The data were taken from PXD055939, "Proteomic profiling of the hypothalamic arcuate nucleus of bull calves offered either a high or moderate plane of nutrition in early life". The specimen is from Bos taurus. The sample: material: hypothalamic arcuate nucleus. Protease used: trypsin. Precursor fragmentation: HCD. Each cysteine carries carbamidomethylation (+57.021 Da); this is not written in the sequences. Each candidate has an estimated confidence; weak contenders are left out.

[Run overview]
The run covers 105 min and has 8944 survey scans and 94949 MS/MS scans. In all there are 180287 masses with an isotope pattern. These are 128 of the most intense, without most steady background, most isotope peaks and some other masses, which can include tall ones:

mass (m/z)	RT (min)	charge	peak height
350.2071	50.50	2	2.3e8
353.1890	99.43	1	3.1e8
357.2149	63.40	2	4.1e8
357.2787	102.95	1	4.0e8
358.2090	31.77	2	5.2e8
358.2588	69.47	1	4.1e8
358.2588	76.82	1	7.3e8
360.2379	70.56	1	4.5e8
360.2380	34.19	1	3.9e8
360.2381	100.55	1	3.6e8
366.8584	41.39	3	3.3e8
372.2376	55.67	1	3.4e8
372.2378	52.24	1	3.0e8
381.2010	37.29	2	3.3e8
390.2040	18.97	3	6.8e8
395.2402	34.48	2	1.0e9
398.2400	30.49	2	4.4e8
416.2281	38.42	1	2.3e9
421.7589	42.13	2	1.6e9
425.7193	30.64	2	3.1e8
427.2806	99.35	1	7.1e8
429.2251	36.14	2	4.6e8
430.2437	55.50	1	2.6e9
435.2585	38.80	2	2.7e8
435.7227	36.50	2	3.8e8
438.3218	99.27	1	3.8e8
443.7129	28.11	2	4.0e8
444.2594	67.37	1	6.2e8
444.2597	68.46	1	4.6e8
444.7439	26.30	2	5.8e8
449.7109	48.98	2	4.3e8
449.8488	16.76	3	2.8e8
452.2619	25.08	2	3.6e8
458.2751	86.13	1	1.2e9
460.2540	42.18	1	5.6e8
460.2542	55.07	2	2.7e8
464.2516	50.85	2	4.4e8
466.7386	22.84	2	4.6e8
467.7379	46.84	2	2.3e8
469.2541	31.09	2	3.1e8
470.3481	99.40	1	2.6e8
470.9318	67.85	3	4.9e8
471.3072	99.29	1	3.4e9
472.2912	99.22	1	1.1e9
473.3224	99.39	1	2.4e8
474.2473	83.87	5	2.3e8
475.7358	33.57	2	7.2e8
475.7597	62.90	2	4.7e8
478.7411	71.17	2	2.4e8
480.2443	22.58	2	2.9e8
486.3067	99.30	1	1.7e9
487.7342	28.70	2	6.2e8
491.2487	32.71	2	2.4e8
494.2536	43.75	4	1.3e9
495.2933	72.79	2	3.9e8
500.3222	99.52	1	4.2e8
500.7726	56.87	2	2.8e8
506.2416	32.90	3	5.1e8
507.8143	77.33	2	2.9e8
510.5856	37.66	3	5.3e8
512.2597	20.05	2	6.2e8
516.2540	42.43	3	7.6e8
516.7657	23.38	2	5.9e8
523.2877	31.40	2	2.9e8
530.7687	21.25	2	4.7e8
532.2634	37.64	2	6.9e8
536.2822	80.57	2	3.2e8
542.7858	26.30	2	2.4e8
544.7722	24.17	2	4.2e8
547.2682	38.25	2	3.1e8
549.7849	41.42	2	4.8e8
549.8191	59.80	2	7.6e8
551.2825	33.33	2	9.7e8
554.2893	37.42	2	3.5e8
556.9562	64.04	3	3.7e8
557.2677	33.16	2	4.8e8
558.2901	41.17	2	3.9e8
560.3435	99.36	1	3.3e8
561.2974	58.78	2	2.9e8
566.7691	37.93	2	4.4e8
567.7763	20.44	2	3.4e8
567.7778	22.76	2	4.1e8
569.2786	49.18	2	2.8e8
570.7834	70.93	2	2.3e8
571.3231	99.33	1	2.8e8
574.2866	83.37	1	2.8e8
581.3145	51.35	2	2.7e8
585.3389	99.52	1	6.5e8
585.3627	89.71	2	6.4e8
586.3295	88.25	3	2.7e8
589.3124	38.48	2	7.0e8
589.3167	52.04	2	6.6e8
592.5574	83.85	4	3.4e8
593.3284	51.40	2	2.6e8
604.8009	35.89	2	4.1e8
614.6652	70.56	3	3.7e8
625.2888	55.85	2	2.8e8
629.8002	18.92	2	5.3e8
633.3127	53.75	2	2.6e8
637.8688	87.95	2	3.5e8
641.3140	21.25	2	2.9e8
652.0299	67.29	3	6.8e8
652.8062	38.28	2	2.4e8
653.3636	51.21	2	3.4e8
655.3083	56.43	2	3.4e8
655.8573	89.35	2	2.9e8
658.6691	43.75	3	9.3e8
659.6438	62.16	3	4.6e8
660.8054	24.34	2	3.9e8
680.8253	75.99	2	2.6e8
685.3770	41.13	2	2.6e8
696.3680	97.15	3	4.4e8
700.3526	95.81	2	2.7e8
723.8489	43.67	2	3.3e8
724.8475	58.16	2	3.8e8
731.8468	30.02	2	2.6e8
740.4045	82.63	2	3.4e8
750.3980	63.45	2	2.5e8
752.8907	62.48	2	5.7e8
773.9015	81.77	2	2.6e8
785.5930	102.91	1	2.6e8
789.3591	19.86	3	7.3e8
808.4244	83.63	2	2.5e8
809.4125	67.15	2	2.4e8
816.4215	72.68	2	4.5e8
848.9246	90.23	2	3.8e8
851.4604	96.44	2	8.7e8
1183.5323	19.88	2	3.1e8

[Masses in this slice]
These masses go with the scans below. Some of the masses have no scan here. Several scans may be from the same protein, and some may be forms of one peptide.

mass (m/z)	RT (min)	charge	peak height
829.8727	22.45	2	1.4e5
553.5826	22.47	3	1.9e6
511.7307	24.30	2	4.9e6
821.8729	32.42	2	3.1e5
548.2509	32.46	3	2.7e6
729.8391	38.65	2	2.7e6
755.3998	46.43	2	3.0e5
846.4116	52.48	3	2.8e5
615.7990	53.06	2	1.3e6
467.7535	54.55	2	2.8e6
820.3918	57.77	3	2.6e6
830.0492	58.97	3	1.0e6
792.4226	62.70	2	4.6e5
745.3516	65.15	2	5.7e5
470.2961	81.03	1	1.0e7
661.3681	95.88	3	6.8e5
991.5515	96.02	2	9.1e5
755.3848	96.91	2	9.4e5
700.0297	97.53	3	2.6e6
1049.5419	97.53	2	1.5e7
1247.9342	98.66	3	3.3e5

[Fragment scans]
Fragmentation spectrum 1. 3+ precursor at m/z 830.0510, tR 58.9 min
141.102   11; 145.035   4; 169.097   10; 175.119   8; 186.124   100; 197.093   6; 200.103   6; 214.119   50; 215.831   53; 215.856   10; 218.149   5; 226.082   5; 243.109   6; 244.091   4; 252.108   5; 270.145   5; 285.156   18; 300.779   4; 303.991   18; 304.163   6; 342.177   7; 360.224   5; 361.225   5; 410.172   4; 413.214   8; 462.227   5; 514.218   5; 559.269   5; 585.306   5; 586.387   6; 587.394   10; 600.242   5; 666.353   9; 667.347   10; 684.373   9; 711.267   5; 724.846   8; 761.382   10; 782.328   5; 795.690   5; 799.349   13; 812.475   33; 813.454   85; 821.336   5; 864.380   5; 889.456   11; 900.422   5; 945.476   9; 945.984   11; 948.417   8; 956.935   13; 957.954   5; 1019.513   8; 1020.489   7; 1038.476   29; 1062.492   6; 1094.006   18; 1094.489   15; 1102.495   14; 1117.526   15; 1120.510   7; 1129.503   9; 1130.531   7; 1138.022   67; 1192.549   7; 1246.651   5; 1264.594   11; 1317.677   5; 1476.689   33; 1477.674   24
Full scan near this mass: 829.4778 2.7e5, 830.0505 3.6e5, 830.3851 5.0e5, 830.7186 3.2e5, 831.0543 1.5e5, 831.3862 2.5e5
Candidate: NVAQYNANHPDFPMQSEQLER
Conf.: 0.99
From: Cytoplasmic dynein 1 heavy chain 1 (DYNC1H1, E1BDX8)
Explained peaks: y1 175.119; y2 304.163; y6 761.382; y8 1020.489; y9 1117.526; y9^2 559.269; y10 1264.594; y12 1476.689; y16^2 956.935; y17^2 1038.476; y18^2 1102.495; y19^2 1138.022; b2 214.119; b3 285.156; b4 413.214; b15^2 864.380; y16-NH3^2 948.417; y19-NH3^2 1129.503; b2-NH3 197.093; a2 186.124; int(AQ) 200.103; int(NH) 252.108

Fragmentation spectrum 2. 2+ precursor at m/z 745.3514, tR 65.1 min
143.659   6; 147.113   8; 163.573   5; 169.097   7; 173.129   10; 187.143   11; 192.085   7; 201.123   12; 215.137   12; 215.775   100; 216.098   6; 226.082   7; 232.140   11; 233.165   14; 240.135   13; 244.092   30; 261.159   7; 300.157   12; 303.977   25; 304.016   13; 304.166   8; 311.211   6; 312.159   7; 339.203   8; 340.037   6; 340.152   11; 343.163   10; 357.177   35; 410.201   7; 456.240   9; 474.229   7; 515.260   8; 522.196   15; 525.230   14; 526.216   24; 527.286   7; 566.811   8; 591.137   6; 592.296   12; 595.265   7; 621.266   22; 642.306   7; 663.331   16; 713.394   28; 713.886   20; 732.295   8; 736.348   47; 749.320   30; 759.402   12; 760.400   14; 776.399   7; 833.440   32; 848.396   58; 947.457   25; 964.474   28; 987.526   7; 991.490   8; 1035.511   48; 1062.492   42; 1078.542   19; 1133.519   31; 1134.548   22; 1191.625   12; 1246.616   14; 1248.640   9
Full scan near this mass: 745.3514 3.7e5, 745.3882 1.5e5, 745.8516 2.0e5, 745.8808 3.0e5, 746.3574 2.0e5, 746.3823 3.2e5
Candidate: unassigned

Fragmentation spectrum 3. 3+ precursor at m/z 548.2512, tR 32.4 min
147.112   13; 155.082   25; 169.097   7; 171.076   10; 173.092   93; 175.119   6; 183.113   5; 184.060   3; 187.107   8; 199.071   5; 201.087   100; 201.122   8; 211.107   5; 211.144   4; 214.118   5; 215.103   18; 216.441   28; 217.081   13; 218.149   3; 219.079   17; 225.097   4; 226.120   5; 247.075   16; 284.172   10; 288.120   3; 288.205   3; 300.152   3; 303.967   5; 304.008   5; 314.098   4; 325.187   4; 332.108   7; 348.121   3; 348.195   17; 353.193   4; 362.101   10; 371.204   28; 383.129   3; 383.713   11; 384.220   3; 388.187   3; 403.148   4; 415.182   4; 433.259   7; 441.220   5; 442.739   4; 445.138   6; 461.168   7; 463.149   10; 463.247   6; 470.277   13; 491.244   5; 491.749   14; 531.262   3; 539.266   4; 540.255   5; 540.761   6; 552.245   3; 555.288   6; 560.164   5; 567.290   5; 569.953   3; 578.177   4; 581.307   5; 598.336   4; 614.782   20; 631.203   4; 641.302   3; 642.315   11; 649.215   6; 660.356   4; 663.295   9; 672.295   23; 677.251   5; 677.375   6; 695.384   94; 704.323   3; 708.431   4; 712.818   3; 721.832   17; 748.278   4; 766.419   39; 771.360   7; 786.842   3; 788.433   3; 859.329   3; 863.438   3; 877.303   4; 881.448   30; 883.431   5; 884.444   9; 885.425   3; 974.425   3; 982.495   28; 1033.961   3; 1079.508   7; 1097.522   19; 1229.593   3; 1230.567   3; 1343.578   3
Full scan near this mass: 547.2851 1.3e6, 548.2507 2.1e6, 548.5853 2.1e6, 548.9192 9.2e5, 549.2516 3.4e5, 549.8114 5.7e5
Candidate: AEVDMDTDAPQVSHK
Conf.: 0.99
From: Cytoplasmic dynein 1 heavy chain 1 (DYNC1H1, E1BDX8)
Explained peaks: y1 147.112; y2 284.172; y3 371.204; y4 470.277; y5 598.336; y6 695.384; y6^2 348.195; y7 766.419; y7^2 383.713; y8 881.448; y8^2 441.220; y9 982.495; y9^2 491.749; y10 1097.522; y11^2 614.782; y12 1343.578; y12^2 672.295; y13^2 721.832; b2 201.087; b3 300.152; b4 415.182; y3-H2O 353.193; y5-NH3 581.307; y6-H2O 677.375; y8-H2O 863.438; y10-H2O 1079.508; y10-H2O^2 540.255; y10-NH3^2 540.761; y12-H2O^2 663.295; y13-H2O^2 712.818; b8-H2O 859.329; a2 173.092; int(AP) 169.097; int(VS) 187.107; int(DT-H2O) 199.071; int(VD) 215.103; int(DT) 217.081; int(DM-CO) 219.079; int(SH) 225.097; int(PQ) 226.120; int(DM) 247.075; int(TDA) 288.120; int(DTD-H2O) 314.098; int(PQV) 325.187; int(DTD) 332.108; int(MDT) 348.121; int(DMD) 362.101; int(DTDA) 403.148; int(VDMD) 461.168; int(DMDT) 463.149

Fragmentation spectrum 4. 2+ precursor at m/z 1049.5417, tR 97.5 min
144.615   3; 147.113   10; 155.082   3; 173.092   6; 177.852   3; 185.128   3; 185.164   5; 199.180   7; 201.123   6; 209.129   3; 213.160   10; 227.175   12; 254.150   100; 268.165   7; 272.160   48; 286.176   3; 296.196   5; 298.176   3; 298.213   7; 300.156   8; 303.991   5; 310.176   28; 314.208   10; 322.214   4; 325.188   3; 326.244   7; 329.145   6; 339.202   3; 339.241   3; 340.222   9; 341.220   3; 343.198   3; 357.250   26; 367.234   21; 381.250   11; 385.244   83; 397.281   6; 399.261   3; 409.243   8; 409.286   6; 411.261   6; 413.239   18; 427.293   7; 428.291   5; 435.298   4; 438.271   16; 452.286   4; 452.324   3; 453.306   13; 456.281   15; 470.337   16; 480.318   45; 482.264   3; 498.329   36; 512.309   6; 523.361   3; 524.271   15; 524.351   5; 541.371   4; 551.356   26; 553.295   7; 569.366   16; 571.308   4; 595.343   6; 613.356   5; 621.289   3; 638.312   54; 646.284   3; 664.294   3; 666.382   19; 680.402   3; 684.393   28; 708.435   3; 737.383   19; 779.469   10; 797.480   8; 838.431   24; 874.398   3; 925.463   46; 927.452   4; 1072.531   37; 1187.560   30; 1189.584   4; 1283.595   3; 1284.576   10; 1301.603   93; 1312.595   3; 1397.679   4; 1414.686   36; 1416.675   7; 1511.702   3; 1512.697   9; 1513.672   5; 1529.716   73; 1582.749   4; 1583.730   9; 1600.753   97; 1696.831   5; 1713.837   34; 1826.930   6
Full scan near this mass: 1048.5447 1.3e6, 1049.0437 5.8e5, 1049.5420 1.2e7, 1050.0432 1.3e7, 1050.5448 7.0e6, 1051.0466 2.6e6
Candidate: ATVLLADINDFSTVNDVYK
Conf.: 0.99
From: 2-iminobutanoate/2-iminopropanoate deaminase (RIDA, Q3T114)
Explained peaks: y1 147.113; y2 310.176; y3 409.243; y4 524.271; y5 638.312; y6 737.383; y7 838.431; y8 925.463; y9 1072.531; y10 1187.560; y11 1301.603; y12 1414.686; y13 1529.716; y14 1600.753; y15 1713.837; y16 1826.930; b2 173.092; b3 272.160; b4 385.244; b5 498.329; b6 569.366; b7 684.393; b8 797.480; y5-NH3 621.289; y11-H2O 1283.595; y11-NH3 1284.576; y13-H2O 1511.702; y13-NH3 1512.697; y14-H2O 1582.749; y14-NH3 1583.730; b2-H2O 155.082; b3-H2O 254.150; b4-H2O 367.234; b5-H2O 480.318; b6-H2O 551.356; b7-H2O 666.382; b8-H2O 779.469; a4 357.250; a5 470.337; a6 541.371; int(LA) 185.128; int(VL-CO) 185.164; int(LL-CO) 199.180; int(TV) 201.123; int(VL) 213.160; int(LL) 227.175; int(TVL-H2O) 296.196; int(LLA) 298.213; int(LAD) 300.156; int(TVL) 314.208; int(VLL) 326.244; int(VND) 329.145; int(VLLA) 397.281; int(LLAD) 413.239; int(TVLL) 427.293

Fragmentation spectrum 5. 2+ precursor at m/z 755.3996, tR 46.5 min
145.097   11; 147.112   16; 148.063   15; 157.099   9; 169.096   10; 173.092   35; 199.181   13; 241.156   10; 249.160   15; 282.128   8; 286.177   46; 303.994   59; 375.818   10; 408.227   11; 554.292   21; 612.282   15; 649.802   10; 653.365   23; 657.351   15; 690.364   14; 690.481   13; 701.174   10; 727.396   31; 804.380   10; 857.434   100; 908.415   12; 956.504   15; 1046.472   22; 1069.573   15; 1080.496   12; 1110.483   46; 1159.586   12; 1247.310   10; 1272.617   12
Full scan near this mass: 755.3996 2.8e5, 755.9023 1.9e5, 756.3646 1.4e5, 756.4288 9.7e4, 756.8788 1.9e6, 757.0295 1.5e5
Candidate: PASGQLVPGGVAEEAK
Conf.: 0.90
From: 2-iminobutanoate/2-iminopropanoate deaminase (RIDA, Q3T114)
Explained peaks: y1 147.112; y9 857.434; y10 956.504; y11 1069.573; b2 169.096; b6 554.292; b7 653.365

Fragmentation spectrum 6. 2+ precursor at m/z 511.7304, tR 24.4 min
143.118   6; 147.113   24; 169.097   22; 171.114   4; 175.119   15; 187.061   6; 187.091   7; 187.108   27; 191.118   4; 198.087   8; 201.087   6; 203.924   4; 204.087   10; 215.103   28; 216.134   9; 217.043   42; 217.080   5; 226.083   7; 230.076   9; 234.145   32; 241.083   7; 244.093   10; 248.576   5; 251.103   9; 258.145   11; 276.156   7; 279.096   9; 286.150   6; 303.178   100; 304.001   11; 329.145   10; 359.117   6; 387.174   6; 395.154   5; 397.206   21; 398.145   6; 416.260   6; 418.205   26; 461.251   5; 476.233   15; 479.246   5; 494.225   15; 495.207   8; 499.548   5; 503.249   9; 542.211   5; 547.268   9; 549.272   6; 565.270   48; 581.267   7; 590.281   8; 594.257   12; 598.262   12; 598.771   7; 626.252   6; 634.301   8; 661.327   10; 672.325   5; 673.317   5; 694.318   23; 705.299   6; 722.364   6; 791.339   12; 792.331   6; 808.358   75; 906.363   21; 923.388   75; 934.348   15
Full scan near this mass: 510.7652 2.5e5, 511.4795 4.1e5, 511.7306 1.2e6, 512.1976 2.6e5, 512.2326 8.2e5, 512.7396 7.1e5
Candidate: VDNEFDQR
Conf.: 0.99
From: Cytoplasmic dynein 1 heavy chain 1 (DYNC1H1, E1BDX8)
Explained peaks: y1 175.119; y2 303.178; y3 418.205; y4 565.270; y5 694.318; y6 808.358; y7 923.388; b2 215.103; b3 329.145; y2-NH3 286.150; y4-H2O 547.268; y6-NH3 791.339; y7-NH3 906.363; a2 187.108; int(NE-H2O) 226.083; int(DN) 230.076; int(NE) 244.093; int(DNE) 359.117

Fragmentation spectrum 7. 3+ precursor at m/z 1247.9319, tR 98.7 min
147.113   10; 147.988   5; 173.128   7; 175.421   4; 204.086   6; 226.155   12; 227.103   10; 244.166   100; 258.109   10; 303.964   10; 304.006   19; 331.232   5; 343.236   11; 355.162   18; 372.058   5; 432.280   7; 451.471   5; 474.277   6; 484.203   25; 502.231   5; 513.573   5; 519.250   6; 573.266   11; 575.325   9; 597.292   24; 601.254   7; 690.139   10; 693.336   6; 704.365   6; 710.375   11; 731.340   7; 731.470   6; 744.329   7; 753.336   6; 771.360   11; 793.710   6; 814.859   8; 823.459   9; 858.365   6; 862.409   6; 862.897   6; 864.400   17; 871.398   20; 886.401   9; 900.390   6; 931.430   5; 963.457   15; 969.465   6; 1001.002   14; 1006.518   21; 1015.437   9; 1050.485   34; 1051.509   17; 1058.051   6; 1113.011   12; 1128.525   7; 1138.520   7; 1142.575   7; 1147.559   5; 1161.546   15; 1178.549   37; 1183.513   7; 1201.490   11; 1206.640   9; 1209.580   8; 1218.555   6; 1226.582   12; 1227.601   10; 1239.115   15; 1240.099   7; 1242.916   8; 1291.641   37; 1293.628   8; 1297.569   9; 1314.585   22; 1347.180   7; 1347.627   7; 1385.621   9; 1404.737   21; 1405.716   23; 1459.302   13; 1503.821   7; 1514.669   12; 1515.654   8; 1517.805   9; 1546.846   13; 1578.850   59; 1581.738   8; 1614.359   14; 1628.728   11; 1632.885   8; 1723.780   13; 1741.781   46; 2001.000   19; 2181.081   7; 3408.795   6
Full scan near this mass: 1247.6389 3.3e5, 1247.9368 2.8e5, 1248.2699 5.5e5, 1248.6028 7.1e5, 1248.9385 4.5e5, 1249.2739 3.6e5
Candidate: EERGEAVDEGEIAENLPEQEILIQSVCETMVPK
Conf.: 0.99
From: Cytoplasmic dynein 1 heavy chain 1 (DYNC1H1, E1BDX8)
Explained peaks: y1 147.113; y2 244.166; y3 343.236; y4 474.277; y5 575.325; y6 704.365; y7 864.400; y8 963.457; y9 1050.485; y10 1178.549; y11 1291.641; y12 1404.737; y13 1517.805; y17 2001.000; y17^2 1001.002; b5 601.254; b7 771.360; b8 886.401; b9 1015.437; b11 1201.490; b12 1314.585; b13 1385.621; b14 1514.669; b15 1628.728; b15^2 814.859; b16 1741.781; b16^2 871.398; b20^2 1113.011; y2-H2O 226.155; y10-NH3 1161.546; b12-NH3 1297.569; b16-H2O 1723.780; b16-H2O^2 862.409; b16-NH3^2 862.897; a5 573.266; int(PE) 227.103; int(EQ) 258.109; int(PEQ) 355.162; int(PEQE) 484.203; int(PEQEI) 597.292; int(PEQEIL) 710.375

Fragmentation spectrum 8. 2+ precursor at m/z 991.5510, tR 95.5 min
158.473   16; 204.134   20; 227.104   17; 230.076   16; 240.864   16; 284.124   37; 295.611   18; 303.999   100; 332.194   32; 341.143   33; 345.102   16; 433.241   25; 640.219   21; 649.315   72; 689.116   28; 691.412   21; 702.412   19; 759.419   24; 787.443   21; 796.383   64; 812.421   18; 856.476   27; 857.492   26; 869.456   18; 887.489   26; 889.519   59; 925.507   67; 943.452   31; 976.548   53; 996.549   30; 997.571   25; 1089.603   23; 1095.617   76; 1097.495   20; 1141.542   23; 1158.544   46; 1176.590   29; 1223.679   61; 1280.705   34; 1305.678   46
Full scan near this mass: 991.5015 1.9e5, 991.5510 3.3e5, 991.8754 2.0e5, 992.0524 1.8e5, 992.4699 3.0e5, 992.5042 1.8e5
Candidate: GGRVEIEAIAVQGPLTTASL
Conf.: 0.90
From: 2-iminobutanoate/2-iminopropanoate deaminase (RIDA, Q3T114)
Explained peaks: y7 702.412; y8 759.419; y9 887.489; b8 812.421; b9 925.507; b10 996.549; b11 1095.617; b12 1223.679; b13 1280.705; y9-H2O 869.456; b16-H2O^2 787.443

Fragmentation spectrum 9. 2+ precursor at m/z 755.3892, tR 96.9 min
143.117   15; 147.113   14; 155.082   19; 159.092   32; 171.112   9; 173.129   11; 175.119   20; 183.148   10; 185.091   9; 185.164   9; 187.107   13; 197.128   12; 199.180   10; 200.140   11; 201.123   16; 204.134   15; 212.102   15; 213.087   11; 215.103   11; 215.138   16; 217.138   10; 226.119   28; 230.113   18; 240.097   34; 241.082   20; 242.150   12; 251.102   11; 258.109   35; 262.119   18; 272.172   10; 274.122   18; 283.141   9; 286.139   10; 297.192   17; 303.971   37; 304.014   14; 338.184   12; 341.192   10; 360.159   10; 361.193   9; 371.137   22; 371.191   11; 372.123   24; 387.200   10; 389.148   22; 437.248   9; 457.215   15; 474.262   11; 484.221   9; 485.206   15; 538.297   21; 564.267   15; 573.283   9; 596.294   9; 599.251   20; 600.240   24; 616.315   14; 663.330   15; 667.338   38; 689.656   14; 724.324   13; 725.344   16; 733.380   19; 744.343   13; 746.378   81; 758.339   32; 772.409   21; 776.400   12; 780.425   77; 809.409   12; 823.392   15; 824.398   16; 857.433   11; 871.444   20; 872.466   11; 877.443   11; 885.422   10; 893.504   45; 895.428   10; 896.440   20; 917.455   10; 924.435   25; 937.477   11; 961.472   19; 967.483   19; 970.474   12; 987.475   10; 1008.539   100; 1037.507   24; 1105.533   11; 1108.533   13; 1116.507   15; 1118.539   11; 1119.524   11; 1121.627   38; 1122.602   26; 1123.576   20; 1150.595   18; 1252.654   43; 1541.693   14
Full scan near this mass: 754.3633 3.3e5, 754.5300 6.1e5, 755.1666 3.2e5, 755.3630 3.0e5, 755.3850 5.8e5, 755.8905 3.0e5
Candidate: QEMIDIIETVYR
Conf.: 0.90
From: Thioredoxin-like protein 4A (TXNL4A, A0A3Q1MN55)
Explained peaks: y1 175.119; y2 338.184; y3 437.248; y4 538.297; y5 667.338; y6 780.425; y7 893.504; y8 1008.539; y9 1121.627; y10 1252.654; b2 258.109; b3 389.148; b2-H2O 240.097; b2-NH3 241.082; b3-H2O 371.137; b3-NH3 372.123; b4-H2O 484.221; b4-NH3 485.206; b5-H2O 599.251; b5-NH3 600.240; a2 230.113; precursor-H2O^2 746.378; int(MID) 360.159

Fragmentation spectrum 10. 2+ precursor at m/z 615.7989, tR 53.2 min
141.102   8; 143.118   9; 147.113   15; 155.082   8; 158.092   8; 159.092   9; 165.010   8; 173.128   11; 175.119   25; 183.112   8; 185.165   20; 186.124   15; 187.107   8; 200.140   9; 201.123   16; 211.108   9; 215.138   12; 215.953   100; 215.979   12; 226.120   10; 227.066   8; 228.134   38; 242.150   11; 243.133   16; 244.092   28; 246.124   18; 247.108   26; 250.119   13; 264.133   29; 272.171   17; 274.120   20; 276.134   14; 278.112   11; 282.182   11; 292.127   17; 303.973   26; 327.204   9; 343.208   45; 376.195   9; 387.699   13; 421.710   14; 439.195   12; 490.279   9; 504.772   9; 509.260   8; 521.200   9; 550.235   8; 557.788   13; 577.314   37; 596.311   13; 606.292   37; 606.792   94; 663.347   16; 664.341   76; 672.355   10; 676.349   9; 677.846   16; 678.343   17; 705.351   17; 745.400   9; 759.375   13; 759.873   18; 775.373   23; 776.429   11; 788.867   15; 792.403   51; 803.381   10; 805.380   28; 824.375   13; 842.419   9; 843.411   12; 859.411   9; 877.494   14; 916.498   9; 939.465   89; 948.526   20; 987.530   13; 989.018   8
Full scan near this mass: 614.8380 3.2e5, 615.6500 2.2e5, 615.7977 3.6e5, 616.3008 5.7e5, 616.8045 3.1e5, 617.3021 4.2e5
Candidate: QYFQSSFPAR
Conf.: 0.99
From: 2-iminobutanoate/2-iminopropanoate deaminase (RIDA, Q3T114)
Explained peaks: y1 175.119; y3 343.208; y4 490.279; y5 577.314; y6 664.341; y7 792.403; y8 939.465; b2 292.127; b3 439.195; y1-NH3 158.092; y7-NH3 775.373; y7-H2O^2 387.699; b2-H2O 274.120; b4-NH3 550.235; a2 264.133; precursor-H2O^2 606.792

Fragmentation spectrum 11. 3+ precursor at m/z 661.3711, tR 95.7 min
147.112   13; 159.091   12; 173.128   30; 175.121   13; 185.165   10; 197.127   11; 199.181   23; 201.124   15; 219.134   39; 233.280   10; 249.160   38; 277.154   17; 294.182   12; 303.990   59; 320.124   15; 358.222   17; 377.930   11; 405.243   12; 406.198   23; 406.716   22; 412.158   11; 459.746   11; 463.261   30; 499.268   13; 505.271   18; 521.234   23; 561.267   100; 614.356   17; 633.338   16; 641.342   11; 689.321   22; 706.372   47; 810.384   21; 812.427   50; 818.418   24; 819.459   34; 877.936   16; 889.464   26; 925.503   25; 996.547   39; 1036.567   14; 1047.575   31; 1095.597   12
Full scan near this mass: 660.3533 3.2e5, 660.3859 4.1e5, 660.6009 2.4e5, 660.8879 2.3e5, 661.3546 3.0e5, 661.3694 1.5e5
The same neutral mass as scan 8, in a different charge state and at about the same time. Shared peaks include scan 8's b8, b9, b10 and b11.
Candidate: GGRVEIEAIAVQGPLTTASL
Conf.: 0.90
From: 2-iminobutanoate/2-iminopropanoate deaminase (RIDA, Q3T114)
Explained peaks: y2 219.134; b5 499.268; b8 812.427; b8^2 406.716; b9 925.503; b9^2 463.261; b10 996.547; b11 1095.597; y2-H2O 201.124

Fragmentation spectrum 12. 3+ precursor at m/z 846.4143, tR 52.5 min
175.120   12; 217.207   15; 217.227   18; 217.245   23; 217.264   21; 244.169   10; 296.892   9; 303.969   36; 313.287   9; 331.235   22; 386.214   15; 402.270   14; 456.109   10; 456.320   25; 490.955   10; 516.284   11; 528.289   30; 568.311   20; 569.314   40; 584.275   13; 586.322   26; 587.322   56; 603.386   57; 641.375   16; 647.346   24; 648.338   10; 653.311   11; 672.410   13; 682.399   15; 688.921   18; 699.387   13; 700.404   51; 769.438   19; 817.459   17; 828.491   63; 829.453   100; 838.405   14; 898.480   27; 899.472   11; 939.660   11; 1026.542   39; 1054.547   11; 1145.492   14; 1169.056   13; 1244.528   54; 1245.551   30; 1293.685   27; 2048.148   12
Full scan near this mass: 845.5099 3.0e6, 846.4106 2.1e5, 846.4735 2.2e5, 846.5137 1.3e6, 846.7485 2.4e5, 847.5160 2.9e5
Candidate: VTDDGQEDREVPAVQEQLAAGGPR
Conf.: 0.90
From: Fibulin-2 (FBLN2, E1BEB4)
Explained peaks: y1 175.120; y4 386.214; y6 528.289; y7 641.375; y8 769.438; y9 898.480; y10 1026.542; y13 1293.685; y13^2 647.346; y22^2 1169.056; b10 1145.492; b11 1244.528

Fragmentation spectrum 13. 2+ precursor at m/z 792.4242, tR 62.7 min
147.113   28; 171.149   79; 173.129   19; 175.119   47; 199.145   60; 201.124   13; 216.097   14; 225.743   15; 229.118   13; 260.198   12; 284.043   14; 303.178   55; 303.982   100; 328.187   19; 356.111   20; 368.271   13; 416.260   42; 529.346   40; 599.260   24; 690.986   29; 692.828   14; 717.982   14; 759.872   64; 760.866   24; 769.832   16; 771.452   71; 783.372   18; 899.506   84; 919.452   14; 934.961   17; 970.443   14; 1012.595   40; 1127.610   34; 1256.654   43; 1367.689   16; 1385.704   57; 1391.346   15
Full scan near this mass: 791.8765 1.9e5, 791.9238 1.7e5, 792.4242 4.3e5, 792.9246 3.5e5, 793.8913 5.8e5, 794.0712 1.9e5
Candidate: VVEEDLQNQLLQR
Conf.: 0.99
From: Nudix hydrolase 18 (NUDT18, F1N0N5)
Explained peaks: y1 175.119; y2 303.178; y3 416.260; y4 529.346; y6 771.452; y7 899.506; y8 1012.595; y9 1127.610; y10 1256.654; y11 1385.704; b2 199.145; b3 328.187; y11-H2O 1367.689; a2 171.149; int(VE-CO) 201.124; int(VE) 229.118

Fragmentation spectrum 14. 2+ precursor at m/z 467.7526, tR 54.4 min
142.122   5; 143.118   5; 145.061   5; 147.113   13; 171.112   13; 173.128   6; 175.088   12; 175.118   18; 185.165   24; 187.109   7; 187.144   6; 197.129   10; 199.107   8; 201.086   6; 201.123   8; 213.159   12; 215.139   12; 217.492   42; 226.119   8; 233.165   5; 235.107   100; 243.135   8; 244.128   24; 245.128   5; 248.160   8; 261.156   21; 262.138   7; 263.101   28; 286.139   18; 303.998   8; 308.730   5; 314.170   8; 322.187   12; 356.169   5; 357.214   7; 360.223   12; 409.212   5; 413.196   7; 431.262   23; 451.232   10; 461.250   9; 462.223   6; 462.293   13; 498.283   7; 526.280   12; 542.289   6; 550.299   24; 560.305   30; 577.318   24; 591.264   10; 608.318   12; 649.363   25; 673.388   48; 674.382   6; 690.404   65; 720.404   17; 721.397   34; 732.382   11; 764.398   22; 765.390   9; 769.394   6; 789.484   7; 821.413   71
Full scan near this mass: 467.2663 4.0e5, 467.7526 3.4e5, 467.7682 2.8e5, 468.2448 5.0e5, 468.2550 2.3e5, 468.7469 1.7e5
Candidate: IGDVVEFR
Conf.: 0.99
From: NADH-cytochrome b5 reductase 1 (CYB5R1, Q3MHW9)
Explained peaks: y1 175.118; y2 322.187; y3 451.232; y4 550.299; y5 649.363; y6 764.398; y7 821.413; b2 171.112; b3 286.139; a2 143.118; int(DVV) 314.170
Likely co-fragmented peptide: DFLEAVNK [z=2] - y1 147.113; y2 261.156; b2 263.101; y3 360.223; y4 431.262; y5 560.305; y6 673.388

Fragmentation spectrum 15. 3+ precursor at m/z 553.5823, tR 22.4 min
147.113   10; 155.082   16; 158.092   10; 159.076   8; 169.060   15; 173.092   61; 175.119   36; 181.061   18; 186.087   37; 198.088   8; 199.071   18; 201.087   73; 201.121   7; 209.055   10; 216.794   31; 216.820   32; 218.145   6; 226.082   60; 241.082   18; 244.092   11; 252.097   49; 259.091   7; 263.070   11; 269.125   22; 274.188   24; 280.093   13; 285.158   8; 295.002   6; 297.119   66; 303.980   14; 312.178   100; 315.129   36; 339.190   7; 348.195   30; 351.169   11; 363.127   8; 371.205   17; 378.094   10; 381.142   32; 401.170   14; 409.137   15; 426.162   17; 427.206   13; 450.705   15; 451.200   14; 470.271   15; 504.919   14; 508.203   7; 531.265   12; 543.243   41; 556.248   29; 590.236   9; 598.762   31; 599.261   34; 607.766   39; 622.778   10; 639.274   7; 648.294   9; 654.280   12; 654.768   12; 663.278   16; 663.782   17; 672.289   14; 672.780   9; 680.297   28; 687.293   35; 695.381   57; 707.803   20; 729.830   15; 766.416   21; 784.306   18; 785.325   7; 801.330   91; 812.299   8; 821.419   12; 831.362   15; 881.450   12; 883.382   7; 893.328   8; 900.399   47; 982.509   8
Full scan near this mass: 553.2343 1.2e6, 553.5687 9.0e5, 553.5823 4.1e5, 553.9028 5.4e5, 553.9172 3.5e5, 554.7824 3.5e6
Against scan 3, this peptide measures about 15.99 Da heavier. The peaks in common include scan 3's y1, y3, y4, y6, y6^2, y7, y8 and y9. Moved by the same mass, divided by the ion's charge: scan 3's y11^2 to 622.778, y12^2 to 680.297, y13^2 to 729.830.
Candidate: AEVDM[+15.9949]DTDAPQVSHK
Conf.: 0.99
From: Cytoplasmic dynein 1 heavy chain 1 (DYNC1H1, E1BDX8)
Explained peaks: y1 147.113; y3 371.205; y4 470.271; y6 695.381; y6^2 348.195; y7 766.416; y8 881.450; y9 982.509; y11^2 622.778; y12^2 680.297; y13^2 729.830; b2 201.087; b8 893.328; y6-H2O^2 339.190; y12-CH4SO^2 648.294; a2 173.092; int(DM[+15.9949]D) 378.094

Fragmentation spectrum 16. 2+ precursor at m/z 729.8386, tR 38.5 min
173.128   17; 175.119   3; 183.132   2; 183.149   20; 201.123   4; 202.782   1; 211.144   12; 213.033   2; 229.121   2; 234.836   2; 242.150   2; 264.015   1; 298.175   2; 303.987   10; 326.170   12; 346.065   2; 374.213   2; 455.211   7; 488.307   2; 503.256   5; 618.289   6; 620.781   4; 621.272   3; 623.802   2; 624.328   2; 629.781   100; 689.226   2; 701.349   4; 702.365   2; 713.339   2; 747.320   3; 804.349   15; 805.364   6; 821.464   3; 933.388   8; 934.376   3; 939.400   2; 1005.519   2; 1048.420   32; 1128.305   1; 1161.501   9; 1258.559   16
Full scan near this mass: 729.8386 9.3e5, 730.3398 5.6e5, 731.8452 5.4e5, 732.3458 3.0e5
Candidate: SIPLDEGEDEAQR
Conf.: 0.99
From: Cytoplasmic dynein 1 heavy chain 1 (DYNC1H1, E1BDX8)
Explained peaks: y1 175.119; y3 374.213; y4 503.256; y5 618.289; y6 747.320; y7 804.349; y8 933.388; y9 1048.420; y10 1161.501; y11 1258.559; y11^2 629.781; b2 201.123; b3 298.175; y11-H2O^2 620.781; y11-NH3^2 621.272; a2 173.128; int(IP-CO) 183.149; int(IP) 211.144; int(PLD) 326.170; int(PLDE) 455.211

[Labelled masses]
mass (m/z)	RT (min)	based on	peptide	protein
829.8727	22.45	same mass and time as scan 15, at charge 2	AEVDM[+15.9949]DTDAPQVSHK	DYNC1H1
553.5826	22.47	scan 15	AEVDM[+15.9949]DTDAPQVSHK	DYNC1H1
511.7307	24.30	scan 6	VDNEFDQR	DYNC1H1
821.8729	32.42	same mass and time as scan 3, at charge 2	AEVDMDTDAPQVSHK	DYNC1H1
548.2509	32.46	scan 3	AEVDMDTDAPQVSHK	DYNC1H1
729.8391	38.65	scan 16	SIPLDEGEDEAQR	DYNC1H1
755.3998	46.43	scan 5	PASGQLVPGGVAEEAK	RIDA
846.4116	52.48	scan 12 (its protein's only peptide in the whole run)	VTDDGQEDREVPAVQEQLAAGGPR	FBLN2 (rests on one peptide)
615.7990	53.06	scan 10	QYFQSSFPAR	RIDA
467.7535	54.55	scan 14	IGDVVEFR	CYB5R1
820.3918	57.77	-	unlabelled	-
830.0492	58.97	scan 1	NVAQYNANHPDFPMQSEQLER	DYNC1H1
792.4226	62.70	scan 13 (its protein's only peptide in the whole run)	VVEEDLQNQLLQR	NUDT18 (rests on one peptide)
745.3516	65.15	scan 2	unlabelled	-
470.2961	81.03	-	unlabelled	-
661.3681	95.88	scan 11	GGRVEIEAIAVQGPLTTASL	RIDA
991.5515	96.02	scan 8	GGRVEIEAIAVQGPLTTASL	RIDA
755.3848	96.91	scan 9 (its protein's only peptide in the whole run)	QEMIDIIETVYR	TXNL4A (rests on one peptide)
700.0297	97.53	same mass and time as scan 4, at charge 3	ATVLLADINDFSTVNDVYK	RIDA
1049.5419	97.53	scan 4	ATVLLADINDFSTVNDVYK	RIDA
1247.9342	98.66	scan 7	EERGEAVDEGEIAENLPEQEILIQSVCETMVPK	DYNC1H1

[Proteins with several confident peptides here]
- Scans 1, 3, 6, 7, 15 and 16: 5 peptides of Cytoplasmic dynein 1 heavy chain 1 (DYNC1H1, E1BDX8). These scans cover residues 933-947, 2141-2173, 2409-2421, 2493-2513 and 4281-4288 of its 4671 residues.
- Scans 4, 5, 8, 10 and 11: 4 peptides of 2-iminobutanoate/2-iminopropanoate deaminase (RIDA, Q3T114). These scans cover residues 41-56, 79-107 and 118-137 of its 137 residues.